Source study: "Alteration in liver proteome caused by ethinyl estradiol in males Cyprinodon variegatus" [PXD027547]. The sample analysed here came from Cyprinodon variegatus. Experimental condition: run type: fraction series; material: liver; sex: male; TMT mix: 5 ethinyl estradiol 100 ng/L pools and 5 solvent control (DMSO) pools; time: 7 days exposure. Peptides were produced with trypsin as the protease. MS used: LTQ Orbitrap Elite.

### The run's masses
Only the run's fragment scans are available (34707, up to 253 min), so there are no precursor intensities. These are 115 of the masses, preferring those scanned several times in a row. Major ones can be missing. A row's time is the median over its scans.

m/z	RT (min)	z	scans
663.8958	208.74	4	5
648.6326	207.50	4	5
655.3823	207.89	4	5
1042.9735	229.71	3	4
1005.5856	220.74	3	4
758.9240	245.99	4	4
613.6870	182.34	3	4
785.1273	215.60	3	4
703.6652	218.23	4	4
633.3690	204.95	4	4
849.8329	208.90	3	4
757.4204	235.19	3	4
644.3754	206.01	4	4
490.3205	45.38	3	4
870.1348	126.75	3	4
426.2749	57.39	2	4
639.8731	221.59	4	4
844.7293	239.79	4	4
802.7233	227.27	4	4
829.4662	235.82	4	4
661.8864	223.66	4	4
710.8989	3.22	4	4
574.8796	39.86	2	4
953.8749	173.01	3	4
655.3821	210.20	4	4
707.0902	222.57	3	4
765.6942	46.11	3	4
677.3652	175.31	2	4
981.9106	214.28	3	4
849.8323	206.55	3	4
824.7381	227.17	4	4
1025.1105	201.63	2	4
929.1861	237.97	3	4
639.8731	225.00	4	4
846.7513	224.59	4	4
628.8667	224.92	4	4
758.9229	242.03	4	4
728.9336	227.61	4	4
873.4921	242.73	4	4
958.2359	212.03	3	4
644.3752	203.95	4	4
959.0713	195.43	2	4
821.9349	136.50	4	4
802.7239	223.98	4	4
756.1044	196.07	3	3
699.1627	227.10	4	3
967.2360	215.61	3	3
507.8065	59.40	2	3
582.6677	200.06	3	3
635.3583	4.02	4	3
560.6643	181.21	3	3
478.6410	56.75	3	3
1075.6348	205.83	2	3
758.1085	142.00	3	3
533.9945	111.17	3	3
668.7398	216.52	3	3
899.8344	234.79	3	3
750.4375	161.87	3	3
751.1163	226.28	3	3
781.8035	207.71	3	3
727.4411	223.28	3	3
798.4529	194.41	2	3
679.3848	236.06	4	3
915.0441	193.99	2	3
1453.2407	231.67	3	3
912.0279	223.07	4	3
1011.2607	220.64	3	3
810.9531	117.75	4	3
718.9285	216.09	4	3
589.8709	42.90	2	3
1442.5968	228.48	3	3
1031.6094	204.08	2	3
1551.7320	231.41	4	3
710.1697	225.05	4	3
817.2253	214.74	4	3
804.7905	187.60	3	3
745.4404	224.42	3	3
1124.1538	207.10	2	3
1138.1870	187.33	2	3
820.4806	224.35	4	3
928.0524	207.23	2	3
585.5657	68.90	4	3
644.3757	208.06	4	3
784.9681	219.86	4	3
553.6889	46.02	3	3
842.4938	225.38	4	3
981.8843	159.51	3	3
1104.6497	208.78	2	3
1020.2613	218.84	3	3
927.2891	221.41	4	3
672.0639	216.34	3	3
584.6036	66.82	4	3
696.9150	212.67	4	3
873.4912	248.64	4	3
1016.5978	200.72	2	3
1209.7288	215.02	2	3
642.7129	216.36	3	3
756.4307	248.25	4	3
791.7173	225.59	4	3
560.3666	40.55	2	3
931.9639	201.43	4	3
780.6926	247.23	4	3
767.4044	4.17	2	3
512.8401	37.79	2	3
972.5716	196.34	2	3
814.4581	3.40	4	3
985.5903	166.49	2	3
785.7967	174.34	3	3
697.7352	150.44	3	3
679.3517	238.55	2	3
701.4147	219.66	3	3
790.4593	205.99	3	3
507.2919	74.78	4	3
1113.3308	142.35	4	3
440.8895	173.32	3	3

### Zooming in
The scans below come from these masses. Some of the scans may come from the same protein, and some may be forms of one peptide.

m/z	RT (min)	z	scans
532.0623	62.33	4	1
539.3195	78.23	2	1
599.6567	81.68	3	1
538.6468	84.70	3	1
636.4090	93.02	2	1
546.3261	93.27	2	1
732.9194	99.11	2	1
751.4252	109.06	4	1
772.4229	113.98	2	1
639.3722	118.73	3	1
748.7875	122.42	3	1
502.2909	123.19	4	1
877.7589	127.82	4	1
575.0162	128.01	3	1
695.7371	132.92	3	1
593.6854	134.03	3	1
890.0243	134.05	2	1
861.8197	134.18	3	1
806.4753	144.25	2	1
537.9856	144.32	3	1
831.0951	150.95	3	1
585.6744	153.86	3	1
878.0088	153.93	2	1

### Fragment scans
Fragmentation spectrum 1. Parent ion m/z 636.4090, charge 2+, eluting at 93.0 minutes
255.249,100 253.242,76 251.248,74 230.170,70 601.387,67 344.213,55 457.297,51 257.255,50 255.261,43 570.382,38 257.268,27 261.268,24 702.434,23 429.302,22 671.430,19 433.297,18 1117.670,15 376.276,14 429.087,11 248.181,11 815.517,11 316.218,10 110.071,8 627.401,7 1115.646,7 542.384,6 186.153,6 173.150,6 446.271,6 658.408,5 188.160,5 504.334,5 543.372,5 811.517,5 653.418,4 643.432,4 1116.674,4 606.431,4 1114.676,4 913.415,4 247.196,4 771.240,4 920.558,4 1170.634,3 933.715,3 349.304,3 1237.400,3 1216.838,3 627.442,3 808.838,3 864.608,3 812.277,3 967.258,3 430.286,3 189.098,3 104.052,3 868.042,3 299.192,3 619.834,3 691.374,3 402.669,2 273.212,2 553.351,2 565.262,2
Top candidate: (+229.16)-NLLTPAGK(+229.16) (confident, 99%)
Protein: Mitochondrial carnitine/acylcarnitine carrier protein (A0A3Q2CPA1)
Fragment annotation:
230.170,whole tag
316.218,a1
344.213,b1
376.276,y1
429.302,a2
433.297,y2
457.297,b2
504.334,y3
542.384,a3
553.351,b3-NH3
570.382,b3
601.387,y4
627.401,parent-H2O++
643.432,a4
653.418,b4-H2O
671.430,b4
702.434,y5
815.517,y6

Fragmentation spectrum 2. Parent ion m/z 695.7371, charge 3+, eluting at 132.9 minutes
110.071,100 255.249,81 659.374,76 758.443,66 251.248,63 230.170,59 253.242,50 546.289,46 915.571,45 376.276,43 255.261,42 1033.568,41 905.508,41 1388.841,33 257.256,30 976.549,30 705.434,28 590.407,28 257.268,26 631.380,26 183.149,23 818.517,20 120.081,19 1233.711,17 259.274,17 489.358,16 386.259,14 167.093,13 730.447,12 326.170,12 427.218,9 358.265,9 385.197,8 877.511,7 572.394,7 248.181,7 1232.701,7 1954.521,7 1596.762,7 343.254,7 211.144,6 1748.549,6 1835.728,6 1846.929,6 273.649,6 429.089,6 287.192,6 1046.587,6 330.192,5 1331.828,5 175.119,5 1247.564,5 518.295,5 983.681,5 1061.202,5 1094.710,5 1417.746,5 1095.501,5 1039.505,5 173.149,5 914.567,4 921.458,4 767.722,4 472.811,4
Top candidate: (+229.16)-GVC(+57.02)LVFAGHPLDTIK(+229.16) (confident, 99%)
Protein: Mitochondrial carnitine/acylcarnitine carrier protein (A0A3Q2CPA1)
Fragment annotation:
110.071,immonium H
120.081,immonium F
183.149,int PL-CO
211.144,int PL
230.170,whole tag
287.192,b1
326.170,int PLD
358.265,a2
376.276,y1
386.259,b2
427.218,int PLDT
489.358,y2
518.295,a3
546.289,b3
572.394,y3-H2O
590.407,y3
631.380,a4
659.374,b4
705.434,y4
730.447,a5
758.443,b5
818.517,y5
877.511,a6
905.508,b6
915.571,y6
976.549,b7
1033.568,b8

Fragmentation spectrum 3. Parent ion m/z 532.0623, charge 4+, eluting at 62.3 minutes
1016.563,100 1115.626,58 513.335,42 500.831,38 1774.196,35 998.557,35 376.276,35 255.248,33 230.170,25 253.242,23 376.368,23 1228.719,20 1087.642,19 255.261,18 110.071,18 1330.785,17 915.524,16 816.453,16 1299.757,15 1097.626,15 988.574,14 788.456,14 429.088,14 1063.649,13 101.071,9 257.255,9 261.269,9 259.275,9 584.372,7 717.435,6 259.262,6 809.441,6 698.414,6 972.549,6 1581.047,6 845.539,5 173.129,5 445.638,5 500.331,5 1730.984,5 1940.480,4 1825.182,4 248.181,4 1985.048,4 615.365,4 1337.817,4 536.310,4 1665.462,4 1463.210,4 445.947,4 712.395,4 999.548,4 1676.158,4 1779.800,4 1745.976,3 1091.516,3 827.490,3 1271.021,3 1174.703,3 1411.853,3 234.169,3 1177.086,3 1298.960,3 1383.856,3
Top candidate: (+229.16)-RQTNSVTVLAQNAHK(+229.16) (confident, 99%)
Protein: protein-glutamine gamma-glutamyltransferase (A0A3Q2CZ39)
Fragment annotation:
101.071,immonium Q
110.071,immonium H
230.170,whole tag
376.276,y1
513.335,y2
584.372,y3
698.414,y4
712.395,b4-NH3
788.456,a5
809.441,y5-NH3
816.453,b5
915.524,b6
988.574,a7
998.557,b7-H2O
999.548,b7-NH3
1016.563,b7
1097.626,b8-H2O
1228.719,b9
1299.757,b10

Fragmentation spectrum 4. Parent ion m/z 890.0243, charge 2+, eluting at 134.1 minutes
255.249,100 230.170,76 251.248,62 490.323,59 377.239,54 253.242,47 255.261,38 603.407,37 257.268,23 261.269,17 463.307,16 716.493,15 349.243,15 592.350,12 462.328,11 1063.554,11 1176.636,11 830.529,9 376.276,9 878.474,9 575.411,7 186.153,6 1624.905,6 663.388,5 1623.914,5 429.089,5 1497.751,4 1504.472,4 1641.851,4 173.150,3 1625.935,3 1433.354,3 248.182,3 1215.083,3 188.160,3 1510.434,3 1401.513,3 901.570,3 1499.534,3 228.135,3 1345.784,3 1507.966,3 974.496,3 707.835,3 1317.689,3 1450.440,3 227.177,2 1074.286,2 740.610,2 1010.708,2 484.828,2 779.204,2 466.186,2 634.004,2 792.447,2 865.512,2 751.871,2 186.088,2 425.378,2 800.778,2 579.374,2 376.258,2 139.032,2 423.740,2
Top candidate: (+229.16)-FLILNASQAESK(+229.16) (confident, 99%)
Protein: Tyrosine 3-monooxygenase/tryptophan 5-monooxygenase activation protein beta (A0A3Q2DUI8)
Fragment annotation:
230.170,whole tag
349.243,a1
376.276,y1
377.239,b1
462.328,a2
463.307,y2
490.323,b2
575.411,a3
592.350,y3
603.407,b3
663.388,y4
716.493,b4
830.529,b5
878.474,y6
901.570,b6
1063.554,y8
1176.636,y9

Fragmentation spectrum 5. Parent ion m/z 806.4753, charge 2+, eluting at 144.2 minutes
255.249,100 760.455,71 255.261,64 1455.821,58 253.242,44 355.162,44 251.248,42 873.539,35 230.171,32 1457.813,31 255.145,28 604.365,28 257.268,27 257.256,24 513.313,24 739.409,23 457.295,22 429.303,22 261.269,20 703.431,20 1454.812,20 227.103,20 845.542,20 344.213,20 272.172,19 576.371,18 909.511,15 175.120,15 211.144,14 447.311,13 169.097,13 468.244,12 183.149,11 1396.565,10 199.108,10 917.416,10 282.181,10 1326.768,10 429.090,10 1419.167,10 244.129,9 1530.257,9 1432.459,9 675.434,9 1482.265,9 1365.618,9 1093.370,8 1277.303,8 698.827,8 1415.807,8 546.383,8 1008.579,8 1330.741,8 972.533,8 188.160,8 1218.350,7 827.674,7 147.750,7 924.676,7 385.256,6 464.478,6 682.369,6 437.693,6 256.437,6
Top candidate: (+229.16)-GGLFVGLPEQIPR (confident, 99%)
Protein: Epoxide hydrolase 2 (A0A3Q2CHD4)
Fragment annotation:
175.120,y1
230.171,whole tag
255.145,y2-NH3
272.172,y2
344.213,b2
355.162,int PEQ
385.256,y3
429.303,a3
457.295,b3
468.244,int LPEQ
513.313,y4
576.371,a4
604.365,b4
675.434,a5
703.431,b5
739.409,y6
760.455,b6
845.542,a7
873.539,b7
909.511,y8
1008.579,y9

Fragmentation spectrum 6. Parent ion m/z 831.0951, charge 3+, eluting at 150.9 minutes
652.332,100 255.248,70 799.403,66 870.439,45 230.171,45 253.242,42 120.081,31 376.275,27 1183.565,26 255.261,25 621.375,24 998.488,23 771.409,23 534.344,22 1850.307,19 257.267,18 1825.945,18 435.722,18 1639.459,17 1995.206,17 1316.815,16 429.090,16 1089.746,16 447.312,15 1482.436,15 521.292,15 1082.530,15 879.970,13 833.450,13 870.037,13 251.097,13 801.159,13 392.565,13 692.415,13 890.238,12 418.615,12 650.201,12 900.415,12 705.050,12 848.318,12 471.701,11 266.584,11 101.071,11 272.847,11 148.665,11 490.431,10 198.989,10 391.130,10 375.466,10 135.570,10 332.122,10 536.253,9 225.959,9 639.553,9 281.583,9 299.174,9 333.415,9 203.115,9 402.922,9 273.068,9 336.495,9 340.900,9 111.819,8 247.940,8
Top candidate: (+229.16)-FSGMFAQGQLLTC(+57.02)EASSAK(+229.16) (confident, 99%)
Protein: Sepiapterin reductase (A0A3Q2CKN0)
Fragment annotation:
101.071,immonium Q
120.081,immonium F
230.171,whole tag
299.174,int GQL
376.275,y1
391.130,int TC(+57.02)E
447.312,y2
521.292,b3
534.344,y3
621.375,y4
652.332,b4
692.415,y5
771.409,a5
799.403,b5
870.439,b6
998.488,b7
1082.530,y8
1183.565,b9

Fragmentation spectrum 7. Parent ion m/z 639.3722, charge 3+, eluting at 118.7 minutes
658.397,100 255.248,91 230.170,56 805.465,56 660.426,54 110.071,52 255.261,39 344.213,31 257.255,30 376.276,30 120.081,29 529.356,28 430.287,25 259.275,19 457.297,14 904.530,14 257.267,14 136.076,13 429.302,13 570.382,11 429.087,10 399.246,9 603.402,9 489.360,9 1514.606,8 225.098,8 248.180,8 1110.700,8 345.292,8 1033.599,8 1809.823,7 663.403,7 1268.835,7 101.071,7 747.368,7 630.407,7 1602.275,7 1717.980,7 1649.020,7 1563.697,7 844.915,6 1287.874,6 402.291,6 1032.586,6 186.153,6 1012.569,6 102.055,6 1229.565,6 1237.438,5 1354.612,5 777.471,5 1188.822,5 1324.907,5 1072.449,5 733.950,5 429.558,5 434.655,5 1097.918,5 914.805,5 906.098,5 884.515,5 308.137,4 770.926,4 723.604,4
Top candidate: (+229.16)-SIVEFVQSHGNIK(+229.16) (confident, 99%)
Protein: Carboxypeptidase A1 (A0A3Q2CNH8)
Fragment annotation:
101.071,immonium Q
102.055,immonium E
110.071,immonium H
120.081,immonium F
225.098,int SH
230.170,whole tag
376.276,y1
399.246,y5++
402.291,a2
430.287,b2
489.360,y2
529.356,b3
603.402,y3
630.407,a4
658.397,b4
660.426,y4
770.926,b12++
777.471,a5
805.465,b5
884.515,y6
904.530,b6
1012.569,y7
1032.586,b7

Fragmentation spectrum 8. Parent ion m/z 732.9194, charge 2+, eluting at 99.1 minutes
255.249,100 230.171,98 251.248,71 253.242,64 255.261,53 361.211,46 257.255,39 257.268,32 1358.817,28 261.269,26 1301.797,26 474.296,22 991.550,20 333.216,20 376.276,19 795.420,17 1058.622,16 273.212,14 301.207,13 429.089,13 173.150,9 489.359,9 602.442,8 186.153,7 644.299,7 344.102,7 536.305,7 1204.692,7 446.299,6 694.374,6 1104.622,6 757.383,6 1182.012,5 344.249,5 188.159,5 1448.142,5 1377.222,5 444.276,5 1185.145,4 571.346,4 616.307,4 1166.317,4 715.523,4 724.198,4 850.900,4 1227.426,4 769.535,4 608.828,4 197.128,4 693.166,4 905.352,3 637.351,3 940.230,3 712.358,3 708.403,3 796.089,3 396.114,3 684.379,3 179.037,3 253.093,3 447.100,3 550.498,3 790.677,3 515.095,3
Top candidate: (+229.16)-MLPVTGTC(+57.02)K(+229.16) (confident, 99%)
Protein: THUMP domain-containing protein 1 (A0A3Q2FX55)
Fragment annotation:
230.171,whole tag
333.216,a1
361.211,b1
376.276,y1
446.299,a2
474.296,b2
536.305,y2
571.346,b3
637.351,y3
694.374,y4
795.420,y5
991.550,y7
1104.622,y8

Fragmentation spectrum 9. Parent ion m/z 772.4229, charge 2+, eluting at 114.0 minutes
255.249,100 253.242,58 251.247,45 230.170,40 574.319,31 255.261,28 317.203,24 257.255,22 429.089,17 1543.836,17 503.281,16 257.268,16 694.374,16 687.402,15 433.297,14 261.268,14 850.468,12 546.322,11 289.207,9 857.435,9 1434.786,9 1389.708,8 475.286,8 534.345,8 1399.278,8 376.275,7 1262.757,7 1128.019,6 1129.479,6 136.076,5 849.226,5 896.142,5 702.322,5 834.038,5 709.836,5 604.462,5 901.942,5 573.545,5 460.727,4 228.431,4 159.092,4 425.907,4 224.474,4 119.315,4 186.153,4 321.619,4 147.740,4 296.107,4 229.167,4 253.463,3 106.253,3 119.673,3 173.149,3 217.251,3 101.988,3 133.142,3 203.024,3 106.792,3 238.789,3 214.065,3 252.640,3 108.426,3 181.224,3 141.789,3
Top candidate: (+229.16)-SWALYC(+57.02)TGK(+229.16) (confident, 99%)
Protein: Sepiapterin reductase (A0A3Q2CKN0)
Fragment annotation:
136.076,immonium Y
159.092,immonium W
230.170,whole tag
289.207,a1
317.203,b1
376.275,y1
433.297,y2
475.286,a2
503.281,b2
534.345,y3
546.322,a3
574.319,b3
687.402,b4
694.374,y4
850.468,b5
857.435,y5
1543.836,parent

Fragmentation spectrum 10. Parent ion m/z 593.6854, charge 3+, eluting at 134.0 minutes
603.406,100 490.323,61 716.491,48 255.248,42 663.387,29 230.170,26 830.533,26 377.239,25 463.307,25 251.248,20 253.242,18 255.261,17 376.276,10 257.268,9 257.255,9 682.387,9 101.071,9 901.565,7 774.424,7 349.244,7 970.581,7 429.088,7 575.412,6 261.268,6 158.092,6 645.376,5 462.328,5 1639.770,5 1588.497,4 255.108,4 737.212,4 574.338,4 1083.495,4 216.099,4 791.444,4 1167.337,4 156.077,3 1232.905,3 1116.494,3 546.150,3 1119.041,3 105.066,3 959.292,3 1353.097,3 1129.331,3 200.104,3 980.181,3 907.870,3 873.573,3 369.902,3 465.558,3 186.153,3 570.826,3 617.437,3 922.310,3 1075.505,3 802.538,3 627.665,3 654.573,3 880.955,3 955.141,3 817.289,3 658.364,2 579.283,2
The same neutral mass as scan 4, at another charge and at about the same time. The peaks in common include scan 4's b2, b3, b4, b5, b6, y1, y2 and y4.
Top candidate: (+229.16)-FLILNASQAESK(+229.16) (confident, 99%)
Protein: Tyrosine 3-monooxygenase/tryptophan 5-monooxygenase activation protein beta (A0A3Q2DUI8)
Fragment annotation:
101.071,immonium Q
200.104,int QA
216.099,int SQ
230.170,whole tag
349.244,a1
376.276,y1
377.239,b1
462.328,a2
463.307,y2
490.323,b2
574.338,y3-H2O
575.412,a3
603.406,b3
645.376,y4-H2O
663.387,y4
716.491,b4
774.424,y5-NH3
791.444,y5
802.538,a5
830.533,b5
873.573,a6
901.565,b6

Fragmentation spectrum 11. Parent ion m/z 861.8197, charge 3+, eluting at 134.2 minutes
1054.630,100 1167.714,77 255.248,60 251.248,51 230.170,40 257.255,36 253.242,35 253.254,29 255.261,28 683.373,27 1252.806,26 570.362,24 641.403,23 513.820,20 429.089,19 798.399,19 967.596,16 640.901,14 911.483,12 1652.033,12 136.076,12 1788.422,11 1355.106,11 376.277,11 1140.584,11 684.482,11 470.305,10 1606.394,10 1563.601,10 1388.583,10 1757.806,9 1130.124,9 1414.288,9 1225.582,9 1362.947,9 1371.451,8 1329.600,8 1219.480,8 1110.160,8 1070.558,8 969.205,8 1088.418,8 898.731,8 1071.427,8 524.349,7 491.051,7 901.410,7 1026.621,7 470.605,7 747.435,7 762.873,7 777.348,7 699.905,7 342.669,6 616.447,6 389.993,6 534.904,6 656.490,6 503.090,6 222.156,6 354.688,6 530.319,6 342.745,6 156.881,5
Top candidate: (+229.16)-PK(+229.16)PGESLLYAGTIDC(+57.02)FK(+229.16) (confident, 99%)
Protein: Mitochondrial carnitine/acylcarnitine carrier protein (A0A3Q2CPA1)
Fragment annotation:
136.076,immonium Y
230.170,whole tag
342.745,b2++
376.277,y1
640.901,b8++
656.490,a2
683.373,y3
684.482,b2
798.399,y4
911.483,y5
967.596,b5
1054.630,b6
1140.584,y8
1167.714,b7

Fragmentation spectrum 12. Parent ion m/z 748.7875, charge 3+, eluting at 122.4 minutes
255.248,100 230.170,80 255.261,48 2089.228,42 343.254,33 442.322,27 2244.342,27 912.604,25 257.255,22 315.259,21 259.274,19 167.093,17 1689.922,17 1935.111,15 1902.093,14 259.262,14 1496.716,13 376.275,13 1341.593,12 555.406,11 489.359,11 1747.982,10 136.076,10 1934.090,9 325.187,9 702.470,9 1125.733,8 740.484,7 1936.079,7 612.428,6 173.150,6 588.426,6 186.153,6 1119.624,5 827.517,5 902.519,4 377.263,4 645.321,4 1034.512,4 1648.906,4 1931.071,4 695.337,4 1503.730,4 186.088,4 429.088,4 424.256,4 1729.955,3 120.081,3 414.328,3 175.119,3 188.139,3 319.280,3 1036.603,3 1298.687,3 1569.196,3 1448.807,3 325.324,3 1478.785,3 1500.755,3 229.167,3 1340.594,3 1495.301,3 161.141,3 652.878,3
Top candidate: (+229.16)-IVIGQSYEGRPLNVLK(+229.16) (confident, 99%)
Protein: Carboxypeptidase A1 (A0A3Q2CNH8)
Fragment annotation:
136.076,immonium Y
230.170,whole tag
315.259,a1
325.187,int PLN
343.254,b1
376.275,y1
414.328,a2
424.256,int PLNV
442.322,b2
489.359,y2
555.406,b3
588.426,y3
612.428,b4
702.470,y4
740.484,b5
827.517,b6
912.604,y6
1119.624,b8
1125.733,y8
1902.093,y15
2244.342,parent

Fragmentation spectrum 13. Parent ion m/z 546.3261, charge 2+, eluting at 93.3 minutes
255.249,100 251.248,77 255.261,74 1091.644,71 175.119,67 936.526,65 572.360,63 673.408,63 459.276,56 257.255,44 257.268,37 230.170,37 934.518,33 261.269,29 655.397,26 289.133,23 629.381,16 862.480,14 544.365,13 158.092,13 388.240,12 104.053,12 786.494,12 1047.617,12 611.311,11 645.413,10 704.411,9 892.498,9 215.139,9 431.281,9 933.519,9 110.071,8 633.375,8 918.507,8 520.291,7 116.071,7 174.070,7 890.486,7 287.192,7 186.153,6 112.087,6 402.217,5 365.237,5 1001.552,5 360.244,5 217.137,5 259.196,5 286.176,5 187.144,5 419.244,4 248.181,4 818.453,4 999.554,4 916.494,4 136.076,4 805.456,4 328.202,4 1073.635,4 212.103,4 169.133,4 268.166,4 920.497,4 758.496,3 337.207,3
Top candidate: (+229.16)-GTALTLMR (confident, 99%)
Protein: Mitochondrial carnitine/acylcarnitine carrier protein (A0A3Q2CPA1)
Fragment annotation:
104.053,immonium M
112.087,immonium R-NH3
158.092,y1-NH3
175.119,y1
230.170,whole tag
259.196,a1
268.166,int TAL-H2O
286.176,int TAL
287.192,b1
289.133,y2-NH3
360.244,a2
388.240,b2
402.217,y3-NH3
419.244,y3
431.281,a3
459.276,b3
520.291,y4
544.365,a4
572.360,b4
633.375,y5
645.413,a5
655.397,b5-H2O
673.408,b5
704.411,y6
758.496,a6
786.494,b6
805.456,y7
1091.644,parent

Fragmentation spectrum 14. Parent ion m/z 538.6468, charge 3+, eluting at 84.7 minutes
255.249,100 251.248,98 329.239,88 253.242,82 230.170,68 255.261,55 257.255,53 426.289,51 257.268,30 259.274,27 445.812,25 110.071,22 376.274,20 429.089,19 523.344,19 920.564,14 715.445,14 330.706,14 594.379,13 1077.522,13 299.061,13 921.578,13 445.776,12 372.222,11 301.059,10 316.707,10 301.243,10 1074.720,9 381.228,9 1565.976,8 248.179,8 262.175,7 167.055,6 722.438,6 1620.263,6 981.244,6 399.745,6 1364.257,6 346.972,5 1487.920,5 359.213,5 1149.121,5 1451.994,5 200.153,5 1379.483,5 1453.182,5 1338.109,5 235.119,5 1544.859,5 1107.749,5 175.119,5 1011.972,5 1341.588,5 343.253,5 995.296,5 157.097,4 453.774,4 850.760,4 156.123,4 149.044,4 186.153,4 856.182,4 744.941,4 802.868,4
Top candidate: (+229.16)-VPPHTMQAFK(+229.16) (confident, 99%)
Protein: Carboxypeptidase A1 (A0A3Q2CNH8)
Fragment annotation:
110.071,immonium H
230.170,whole tag
262.175,y2++
301.243,a1
329.239,b1
330.706,b4++
372.222,b5-H2O++
376.274,y1
381.228,b5++
426.289,b2
523.344,b3
594.379,y3
722.438,y4

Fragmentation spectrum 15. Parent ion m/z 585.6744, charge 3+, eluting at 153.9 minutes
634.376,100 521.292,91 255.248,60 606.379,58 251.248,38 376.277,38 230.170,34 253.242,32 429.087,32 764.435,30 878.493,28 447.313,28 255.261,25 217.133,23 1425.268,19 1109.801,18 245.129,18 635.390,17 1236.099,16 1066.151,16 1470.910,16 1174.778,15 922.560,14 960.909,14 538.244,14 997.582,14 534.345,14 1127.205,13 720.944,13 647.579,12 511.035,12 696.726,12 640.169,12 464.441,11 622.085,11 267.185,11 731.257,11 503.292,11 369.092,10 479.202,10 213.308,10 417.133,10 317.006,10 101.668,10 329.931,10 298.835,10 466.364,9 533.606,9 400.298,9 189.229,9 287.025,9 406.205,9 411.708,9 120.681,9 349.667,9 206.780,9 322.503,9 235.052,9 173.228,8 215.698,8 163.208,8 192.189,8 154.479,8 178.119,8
Top candidate: (+229.16)-SFGIPFIETSAK(+229.16) (confident, 99%)
Protein: GTPase KRas (A0A3Q2CHR9)
Fragment annotation:
230.170,whole tag
376.277,y1
447.313,y2
521.292,b3
534.345,y3
606.379,a4
634.376,b4
635.390,y4
764.435,y5
878.493,b6

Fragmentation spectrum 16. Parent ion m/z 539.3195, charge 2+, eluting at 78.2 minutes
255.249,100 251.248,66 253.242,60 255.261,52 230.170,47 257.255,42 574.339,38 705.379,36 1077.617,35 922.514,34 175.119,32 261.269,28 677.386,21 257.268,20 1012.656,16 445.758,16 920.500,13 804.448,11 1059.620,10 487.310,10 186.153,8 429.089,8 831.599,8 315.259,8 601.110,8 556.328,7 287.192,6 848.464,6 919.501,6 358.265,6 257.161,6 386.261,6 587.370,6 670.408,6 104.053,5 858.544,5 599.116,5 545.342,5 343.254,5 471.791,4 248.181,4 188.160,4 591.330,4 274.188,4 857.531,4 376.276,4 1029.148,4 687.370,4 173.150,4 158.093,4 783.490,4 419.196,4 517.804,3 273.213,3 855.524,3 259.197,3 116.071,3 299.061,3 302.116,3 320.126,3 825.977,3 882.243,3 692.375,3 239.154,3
Top candidate: (+229.16)-GVTSMVVR (confident, 99%)
Protein: protein-glutamine gamma-glutamyltransferase (A0A3Q2CZ39)
Fragment annotation:
104.053,immonium M
158.093,y1-NH3
175.119,y1
230.170,whole tag
257.161,y2-NH3
259.197,a1
274.188,y2
287.192,b1
302.116,int TSM-H2O
320.126,int TSM
358.265,a2
386.261,b2
419.196,int VTSM
487.310,b3
556.328,b4-H2O
574.339,b4
591.330,y5
677.386,a5
687.370,b5-H2O
692.375,y6
705.379,b5
804.448,b6

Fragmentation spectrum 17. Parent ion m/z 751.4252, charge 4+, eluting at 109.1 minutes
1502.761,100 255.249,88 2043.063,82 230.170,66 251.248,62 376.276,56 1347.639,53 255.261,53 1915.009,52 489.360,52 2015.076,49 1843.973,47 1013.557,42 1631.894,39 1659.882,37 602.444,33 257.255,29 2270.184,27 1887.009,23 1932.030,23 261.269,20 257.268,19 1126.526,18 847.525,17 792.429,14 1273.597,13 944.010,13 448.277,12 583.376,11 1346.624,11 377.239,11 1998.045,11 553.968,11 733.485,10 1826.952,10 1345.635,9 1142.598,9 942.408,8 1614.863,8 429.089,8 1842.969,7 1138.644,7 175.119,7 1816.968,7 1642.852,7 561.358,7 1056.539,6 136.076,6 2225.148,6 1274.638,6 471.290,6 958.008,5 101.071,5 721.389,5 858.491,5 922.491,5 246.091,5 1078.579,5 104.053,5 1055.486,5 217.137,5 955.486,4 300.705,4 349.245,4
Top candidate: (+229.16)-RLTPSNDEC(+57.02)K(+229.16)PSAQLNMLIK(+229.16) (confident, 99%)
Protein: protein-glutamine gamma-glutamyltransferase (A0A3Q2CZ39)
Fragment annotation:
101.071,immonium Q
104.053,immonium M
230.170,whole tag
300.705,b3++
376.276,y1
489.360,y2
553.968,b10+++
583.376,b3-NH3
602.444,y3
733.485,y4
847.525,y5
922.491,b12++
958.008,b13++
1013.557,b7
1078.579,b15++
1142.598,b8
1631.894,a10
1642.852,b10-NH3
1659.882,b10
1826.952,b12-NH3
1843.973,b12
1887.009,a13
1915.009,b13
2015.076,a14
2043.063,b14
2270.184,b16

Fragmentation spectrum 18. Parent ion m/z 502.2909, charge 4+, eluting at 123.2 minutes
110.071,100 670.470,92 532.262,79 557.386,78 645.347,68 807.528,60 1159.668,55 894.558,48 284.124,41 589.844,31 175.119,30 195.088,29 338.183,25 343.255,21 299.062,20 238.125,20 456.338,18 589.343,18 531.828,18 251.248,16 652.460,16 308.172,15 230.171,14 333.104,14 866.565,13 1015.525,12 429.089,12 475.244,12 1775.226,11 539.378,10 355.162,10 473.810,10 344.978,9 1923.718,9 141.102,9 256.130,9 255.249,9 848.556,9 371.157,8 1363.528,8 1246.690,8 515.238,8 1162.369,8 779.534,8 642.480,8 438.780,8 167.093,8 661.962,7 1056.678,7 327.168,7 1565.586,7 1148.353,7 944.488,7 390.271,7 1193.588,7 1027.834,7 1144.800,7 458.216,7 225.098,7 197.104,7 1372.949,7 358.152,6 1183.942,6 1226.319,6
Top candidate: (+229.16)-LLTLHSPADAIIGHYR (confident, 99%)
Protein: protein-glutamine gamma-glutamyltransferase (A0A3Q2CZ39)
Fragment annotation:
110.071,immonium H
167.093,int GH-CO
175.119,y1
195.088,int GH
197.104,int HS-CO
225.098,int HS
230.171,whole tag
238.125,y3++
256.130,int SPA
284.124,int PAD
308.172,int IGH
338.183,y2
343.255,b1
355.162,int PADA
358.152,int GHY
371.157,int SPAD
438.780,b6-H2O++
456.338,b2
458.216,y3-NH3
475.244,y3
515.238,y4-NH3
531.828,b8++
532.262,y4
539.378,b3-H2O
557.386,b3
589.343,b9++
642.480,a4
645.347,y5
652.460,b4-H2O
670.470,b4
779.534,a5
807.528,b5
866.565,a6
894.558,b6
944.488,y8
1015.525,y9
1159.668,b9-H2O

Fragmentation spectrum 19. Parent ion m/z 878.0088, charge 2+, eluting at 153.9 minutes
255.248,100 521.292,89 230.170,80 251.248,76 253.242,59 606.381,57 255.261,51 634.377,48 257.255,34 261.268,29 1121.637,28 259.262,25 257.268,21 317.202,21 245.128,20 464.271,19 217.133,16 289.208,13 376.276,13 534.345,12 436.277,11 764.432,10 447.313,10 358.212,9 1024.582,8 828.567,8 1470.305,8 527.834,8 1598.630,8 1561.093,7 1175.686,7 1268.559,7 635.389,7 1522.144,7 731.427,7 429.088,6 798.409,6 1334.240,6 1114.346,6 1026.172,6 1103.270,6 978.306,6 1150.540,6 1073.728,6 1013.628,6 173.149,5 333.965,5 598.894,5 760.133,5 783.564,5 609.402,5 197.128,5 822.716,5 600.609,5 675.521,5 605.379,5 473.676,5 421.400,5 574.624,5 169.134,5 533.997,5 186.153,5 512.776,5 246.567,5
The same neutral mass as scan 15, at another charge and at about the same time. The peaks in common include that scan's b3, b4, y1, y2, y3, y4 and y5.
Top candidate: (+229.16)-SFGIPFIETSAK(+229.16) (confident, 99%)
Protein: GTPase KRas (A0A3Q2CHR9)
Fragment annotation:
230.170,whole tag
289.208,a1
317.202,b1
358.212,int IPF
376.276,y1
436.277,a2
447.313,y2
464.271,b2
521.292,b3
534.345,y3
606.381,a4
634.377,b4
635.389,y4
731.427,b5
764.432,y5
1024.582,y7
1121.637,y8

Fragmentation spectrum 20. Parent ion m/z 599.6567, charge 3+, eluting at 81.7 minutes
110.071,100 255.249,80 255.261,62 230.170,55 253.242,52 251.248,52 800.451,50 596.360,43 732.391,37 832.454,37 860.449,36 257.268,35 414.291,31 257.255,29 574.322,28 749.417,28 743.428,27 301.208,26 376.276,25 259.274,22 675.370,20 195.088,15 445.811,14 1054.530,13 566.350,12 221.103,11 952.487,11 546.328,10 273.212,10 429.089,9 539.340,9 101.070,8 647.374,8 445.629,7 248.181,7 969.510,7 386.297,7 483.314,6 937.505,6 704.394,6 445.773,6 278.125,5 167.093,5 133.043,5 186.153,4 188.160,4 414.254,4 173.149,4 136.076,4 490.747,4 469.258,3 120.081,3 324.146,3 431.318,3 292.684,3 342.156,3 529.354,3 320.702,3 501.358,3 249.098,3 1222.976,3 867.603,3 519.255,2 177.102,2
Top candidate: (+229.16)-ALC(+57.02)TGQHGFGYK(+229.16) (confident, 99%)
Protein: Peptidyl-prolyl cis-trans isomerase (A0A3Q2DJI5)
Fragment annotation:
101.070,immonium Q
110.071,immonium H
120.081,immonium F
133.043,immonium C(cam)
136.076,immonium Y
167.093,int HG-CO
195.088,int HG
230.170,whole tag
273.212,a1
301.208,b1
342.156,int HGF
376.276,y1
386.297,a2
414.291,b2
469.258,y6++
490.747,b7-NH3++
519.255,b8-NH3++
539.340,y2
546.328,a3
574.322,b3
596.360,y3
647.374,a4
675.370,b4
704.394,a5
732.391,b5
743.428,y4
800.451,y5
832.454,a6
860.449,b6
937.505,y6
1054.530,b8

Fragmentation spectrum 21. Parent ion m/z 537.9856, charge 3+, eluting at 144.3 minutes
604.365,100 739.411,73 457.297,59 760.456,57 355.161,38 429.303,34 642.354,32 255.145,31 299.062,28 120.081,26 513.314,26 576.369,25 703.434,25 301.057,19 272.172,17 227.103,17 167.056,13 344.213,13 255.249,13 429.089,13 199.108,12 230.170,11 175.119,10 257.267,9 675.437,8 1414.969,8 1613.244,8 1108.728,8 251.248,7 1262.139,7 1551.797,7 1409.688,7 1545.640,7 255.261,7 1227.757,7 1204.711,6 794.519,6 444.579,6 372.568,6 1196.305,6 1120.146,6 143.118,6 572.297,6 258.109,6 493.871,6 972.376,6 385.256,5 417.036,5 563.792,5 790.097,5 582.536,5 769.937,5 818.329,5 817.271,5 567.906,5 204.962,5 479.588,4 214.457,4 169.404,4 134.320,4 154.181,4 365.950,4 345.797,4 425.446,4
The same neutral mass as scan 5, in a different charge state and at about the same time. Shared peaks include that scan's b4, b5, b6, y1, y2, y3, y4 and y6.
Top candidate: (+229.16)-GGLFVGLPEQIPR (confident, 99%)
Protein: Epoxide hydrolase 2 (A0A3Q2CHD4)
Fragment annotation:
120.081,immonium F
175.119,y1
199.108,int PE-CO
227.103,int PE
230.170,whole tag
255.145,y2-NH3
258.109,int EQ
272.172,y2
344.213,b2
355.161,int PEQ
385.256,y3
429.303,a3
457.297,b3
513.314,y4
576.369,a4
604.365,b4
642.354,y5
675.437,a5
703.434,b5
739.411,y6
760.456,b6

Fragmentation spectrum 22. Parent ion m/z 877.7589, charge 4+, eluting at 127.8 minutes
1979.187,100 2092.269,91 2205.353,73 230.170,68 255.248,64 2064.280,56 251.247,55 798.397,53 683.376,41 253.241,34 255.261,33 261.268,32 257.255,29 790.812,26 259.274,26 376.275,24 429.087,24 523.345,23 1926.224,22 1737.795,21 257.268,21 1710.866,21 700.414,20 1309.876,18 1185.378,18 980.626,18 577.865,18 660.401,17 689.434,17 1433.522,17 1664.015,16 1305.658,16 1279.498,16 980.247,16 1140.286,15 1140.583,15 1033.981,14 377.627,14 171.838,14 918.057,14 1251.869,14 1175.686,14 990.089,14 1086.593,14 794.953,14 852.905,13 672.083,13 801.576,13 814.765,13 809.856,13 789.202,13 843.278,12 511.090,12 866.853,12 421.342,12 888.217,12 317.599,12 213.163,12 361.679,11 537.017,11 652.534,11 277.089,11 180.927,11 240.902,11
Against scan 11, this peptide measures about 924.57 Da heavier. Shared peaks include scan 11's y1, y3, y4 and y8. Shifted by that mass: that scan's b6 to 1979.187 (b12 here), b7 to 2092.269 (b13 here).
Top candidate: (+229.16)-LQTQPK(+229.16)PK(+229.16)PGESLLYAGTIDC(+57.02)FK(+229.16) (confident, 99%)
Protein: Mitochondrial carnitine/acylcarnitine carrier protein (A0A3Q2CPA1)
Fragment annotation:
230.170,whole tag
376.275,y1
523.345,y2
537.017,b8+++
577.865,b6++
660.401,b12+++
683.376,y3
700.414,b4
798.397,y4
990.089,b12++
1140.583,y8
1175.686,b15-H2O++
1979.187,b12
2064.280,a13
2092.269,b13
2205.353,b14

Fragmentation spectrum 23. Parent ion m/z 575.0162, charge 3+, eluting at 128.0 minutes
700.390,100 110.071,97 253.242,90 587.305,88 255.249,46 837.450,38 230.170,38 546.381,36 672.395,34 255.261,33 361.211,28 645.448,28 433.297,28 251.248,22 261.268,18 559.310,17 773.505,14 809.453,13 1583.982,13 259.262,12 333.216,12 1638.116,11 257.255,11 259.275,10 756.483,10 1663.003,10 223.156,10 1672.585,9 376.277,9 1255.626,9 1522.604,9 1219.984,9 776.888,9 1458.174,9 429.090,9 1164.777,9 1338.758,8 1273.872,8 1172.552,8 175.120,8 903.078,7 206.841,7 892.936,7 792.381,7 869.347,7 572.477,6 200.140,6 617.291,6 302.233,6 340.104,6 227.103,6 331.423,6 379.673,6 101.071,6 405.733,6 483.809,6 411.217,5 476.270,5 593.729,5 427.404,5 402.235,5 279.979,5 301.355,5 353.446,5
Top candidate: (+229.16)-MPELHIQVLGK(+229.16) (confident, 99%)
Protein: protein-glutamine gamma-glutamyltransferase (A0A3Q2CZ39)
Fragment annotation:
101.071,immonium Q
110.071,immonium H
227.103,int PE
230.170,whole tag
333.216,a1
361.211,b1
376.277,y1
433.297,y2
546.381,y3
559.310,a3
587.305,b3
645.448,y4
672.395,a4
700.390,b4
756.483,y5-NH3
773.505,y5
809.453,a5
837.450,b5

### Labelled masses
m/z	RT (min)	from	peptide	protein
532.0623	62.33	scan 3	(+229.16)-RQTNSVTVLAQNAHK(+229.16)	protein-glutamine gamma-glutamyltransferase (A0A3Q2CZ39)
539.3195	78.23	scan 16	(+229.16)-GVTSMVVR	protein-glutamine gamma-glutamyltransferase (A0A3Q2CZ39)
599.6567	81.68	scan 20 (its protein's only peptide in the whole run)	(+229.16)-ALC(+57.02)TGQHGFGYK(+229.16)	Peptidyl-prolyl cis-trans isomerase (A0A3Q2DJI5) (rests on one peptide)
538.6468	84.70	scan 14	(+229.16)-VPPHTMQAFK(+229.16)	Carboxypeptidase A1 (A0A3Q2CNH8)
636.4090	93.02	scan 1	(+229.16)-NLLTPAGK(+229.16)	Mitochondrial carnitine/acylcarnitine carrier protein (A0A3Q2CPA1)
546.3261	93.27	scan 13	(+229.16)-GTALTLMR	Mitochondrial carnitine/acylcarnitine carrier protein (A0A3Q2CPA1)
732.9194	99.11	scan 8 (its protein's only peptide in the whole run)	(+229.16)-MLPVTGTC(+57.02)K(+229.16)	THUMP domain-containing protein 1 (A0A3Q2FX55) (rests on one peptide)
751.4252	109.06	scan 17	(+229.16)-RLTPSNDEC(+57.02)K(+229.16)PSAQLNMLIK(+229.16)	protein-glutamine gamma-glutamyltransferase (A0A3Q2CZ39)
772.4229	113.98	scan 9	(+229.16)-SWALYC(+57.02)TGK(+229.16)	Sepiapterin reductase (A0A3Q2CKN0)
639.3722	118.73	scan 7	(+229.16)-SIVEFVQSHGNIK(+229.16)	Carboxypeptidase A1 (A0A3Q2CNH8)
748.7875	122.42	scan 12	(+229.16)-IVIGQSYEGRPLNVLK(+229.16)	Carboxypeptidase A1 (A0A3Q2CNH8)
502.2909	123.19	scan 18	(+229.16)-LLTLHSPADAIIGHYR	protein-glutamine gamma-glutamyltransferase (A0A3Q2CZ39)
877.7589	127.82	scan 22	(+229.16)-LQTQPK(+229.16)PK(+229.16)PGESLLYAGTIDC(+57.02)FK(+229.16)	Mitochondrial carnitine/acylcarnitine carrier protein (A0A3Q2CPA1)
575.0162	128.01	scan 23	(+229.16)-MPELHIQVLGK(+229.16)	protein-glutamine gamma-glutamyltransferase (A0A3Q2CZ39)
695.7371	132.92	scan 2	(+229.16)-GVC(+57.02)LVFAGHPLDTIK(+229.16)	Mitochondrial carnitine/acylcarnitine carrier protein (A0A3Q2CPA1)
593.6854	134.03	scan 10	(+229.16)-FLILNASQAESK(+229.16)	Tyrosine 3-monooxygenase/tryptophan 5-monooxygenase activation protein beta (A0A3Q2DUI8)
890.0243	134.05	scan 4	(+229.16)-FLILNASQAESK(+229.16)	Tyrosine 3-monooxygenase/tryptophan 5-monooxygenase activation protein beta (A0A3Q2DUI8)
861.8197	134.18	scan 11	(+229.16)-PK(+229.16)PGESLLYAGTIDC(+57.02)FK(+229.16)	Mitochondrial carnitine/acylcarnitine carrier protein (A0A3Q2CPA1)
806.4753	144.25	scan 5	(+229.16)-GGLFVGLPEQIPR	Epoxide hydrolase 2 (A0A3Q2CHD4)
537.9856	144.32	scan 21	(+229.16)-GGLFVGLPEQIPR	Epoxide hydrolase 2 (A0A3Q2CHD4)
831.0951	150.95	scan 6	(+229.16)-FSGMFAQGQLLTC(+57.02)EASSAK(+229.16)	Sepiapterin reductase (A0A3Q2CKN0)
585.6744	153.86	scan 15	(+229.16)-SFGIPFIETSAK(+229.16)	GTPase KRas (A0A3Q2CHR9)
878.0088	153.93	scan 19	(+229.16)-SFGIPFIETSAK(+229.16)	GTPase KRas (A0A3Q2CHR9)

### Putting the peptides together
- Scans 1, 2, 11, 13 and 22: 5 peptides of Mitochondrial carnitine/acylcarnitine carrier protein (A0A3Q2CPA1). These scans cover residues 21-35, 38-60, 171-178 and 195-202 of its 301 residues.
- Scans 3, 16, 17, 18 and 23: 5 peptides of protein-glutamine gamma-glutamyltransferase (A0A3Q2CZ39). These scans cover residues 94-109, 455-474, 521-535, 580-590 and 671-678 of its 692 residues.
- Scans 6 and 9: 2 peptides of Sepiapterin reductase (A0A3Q2CKN0). These scans cover residues 170-178 and 226-244 of its 265 residues.
- Scans 7, 12 and 14: 3 peptides of Carboxypeptidase A1 (A0A3Q2CNH8). These scans cover residues 68-77, 149-164 and 291-303 of its 422 residues.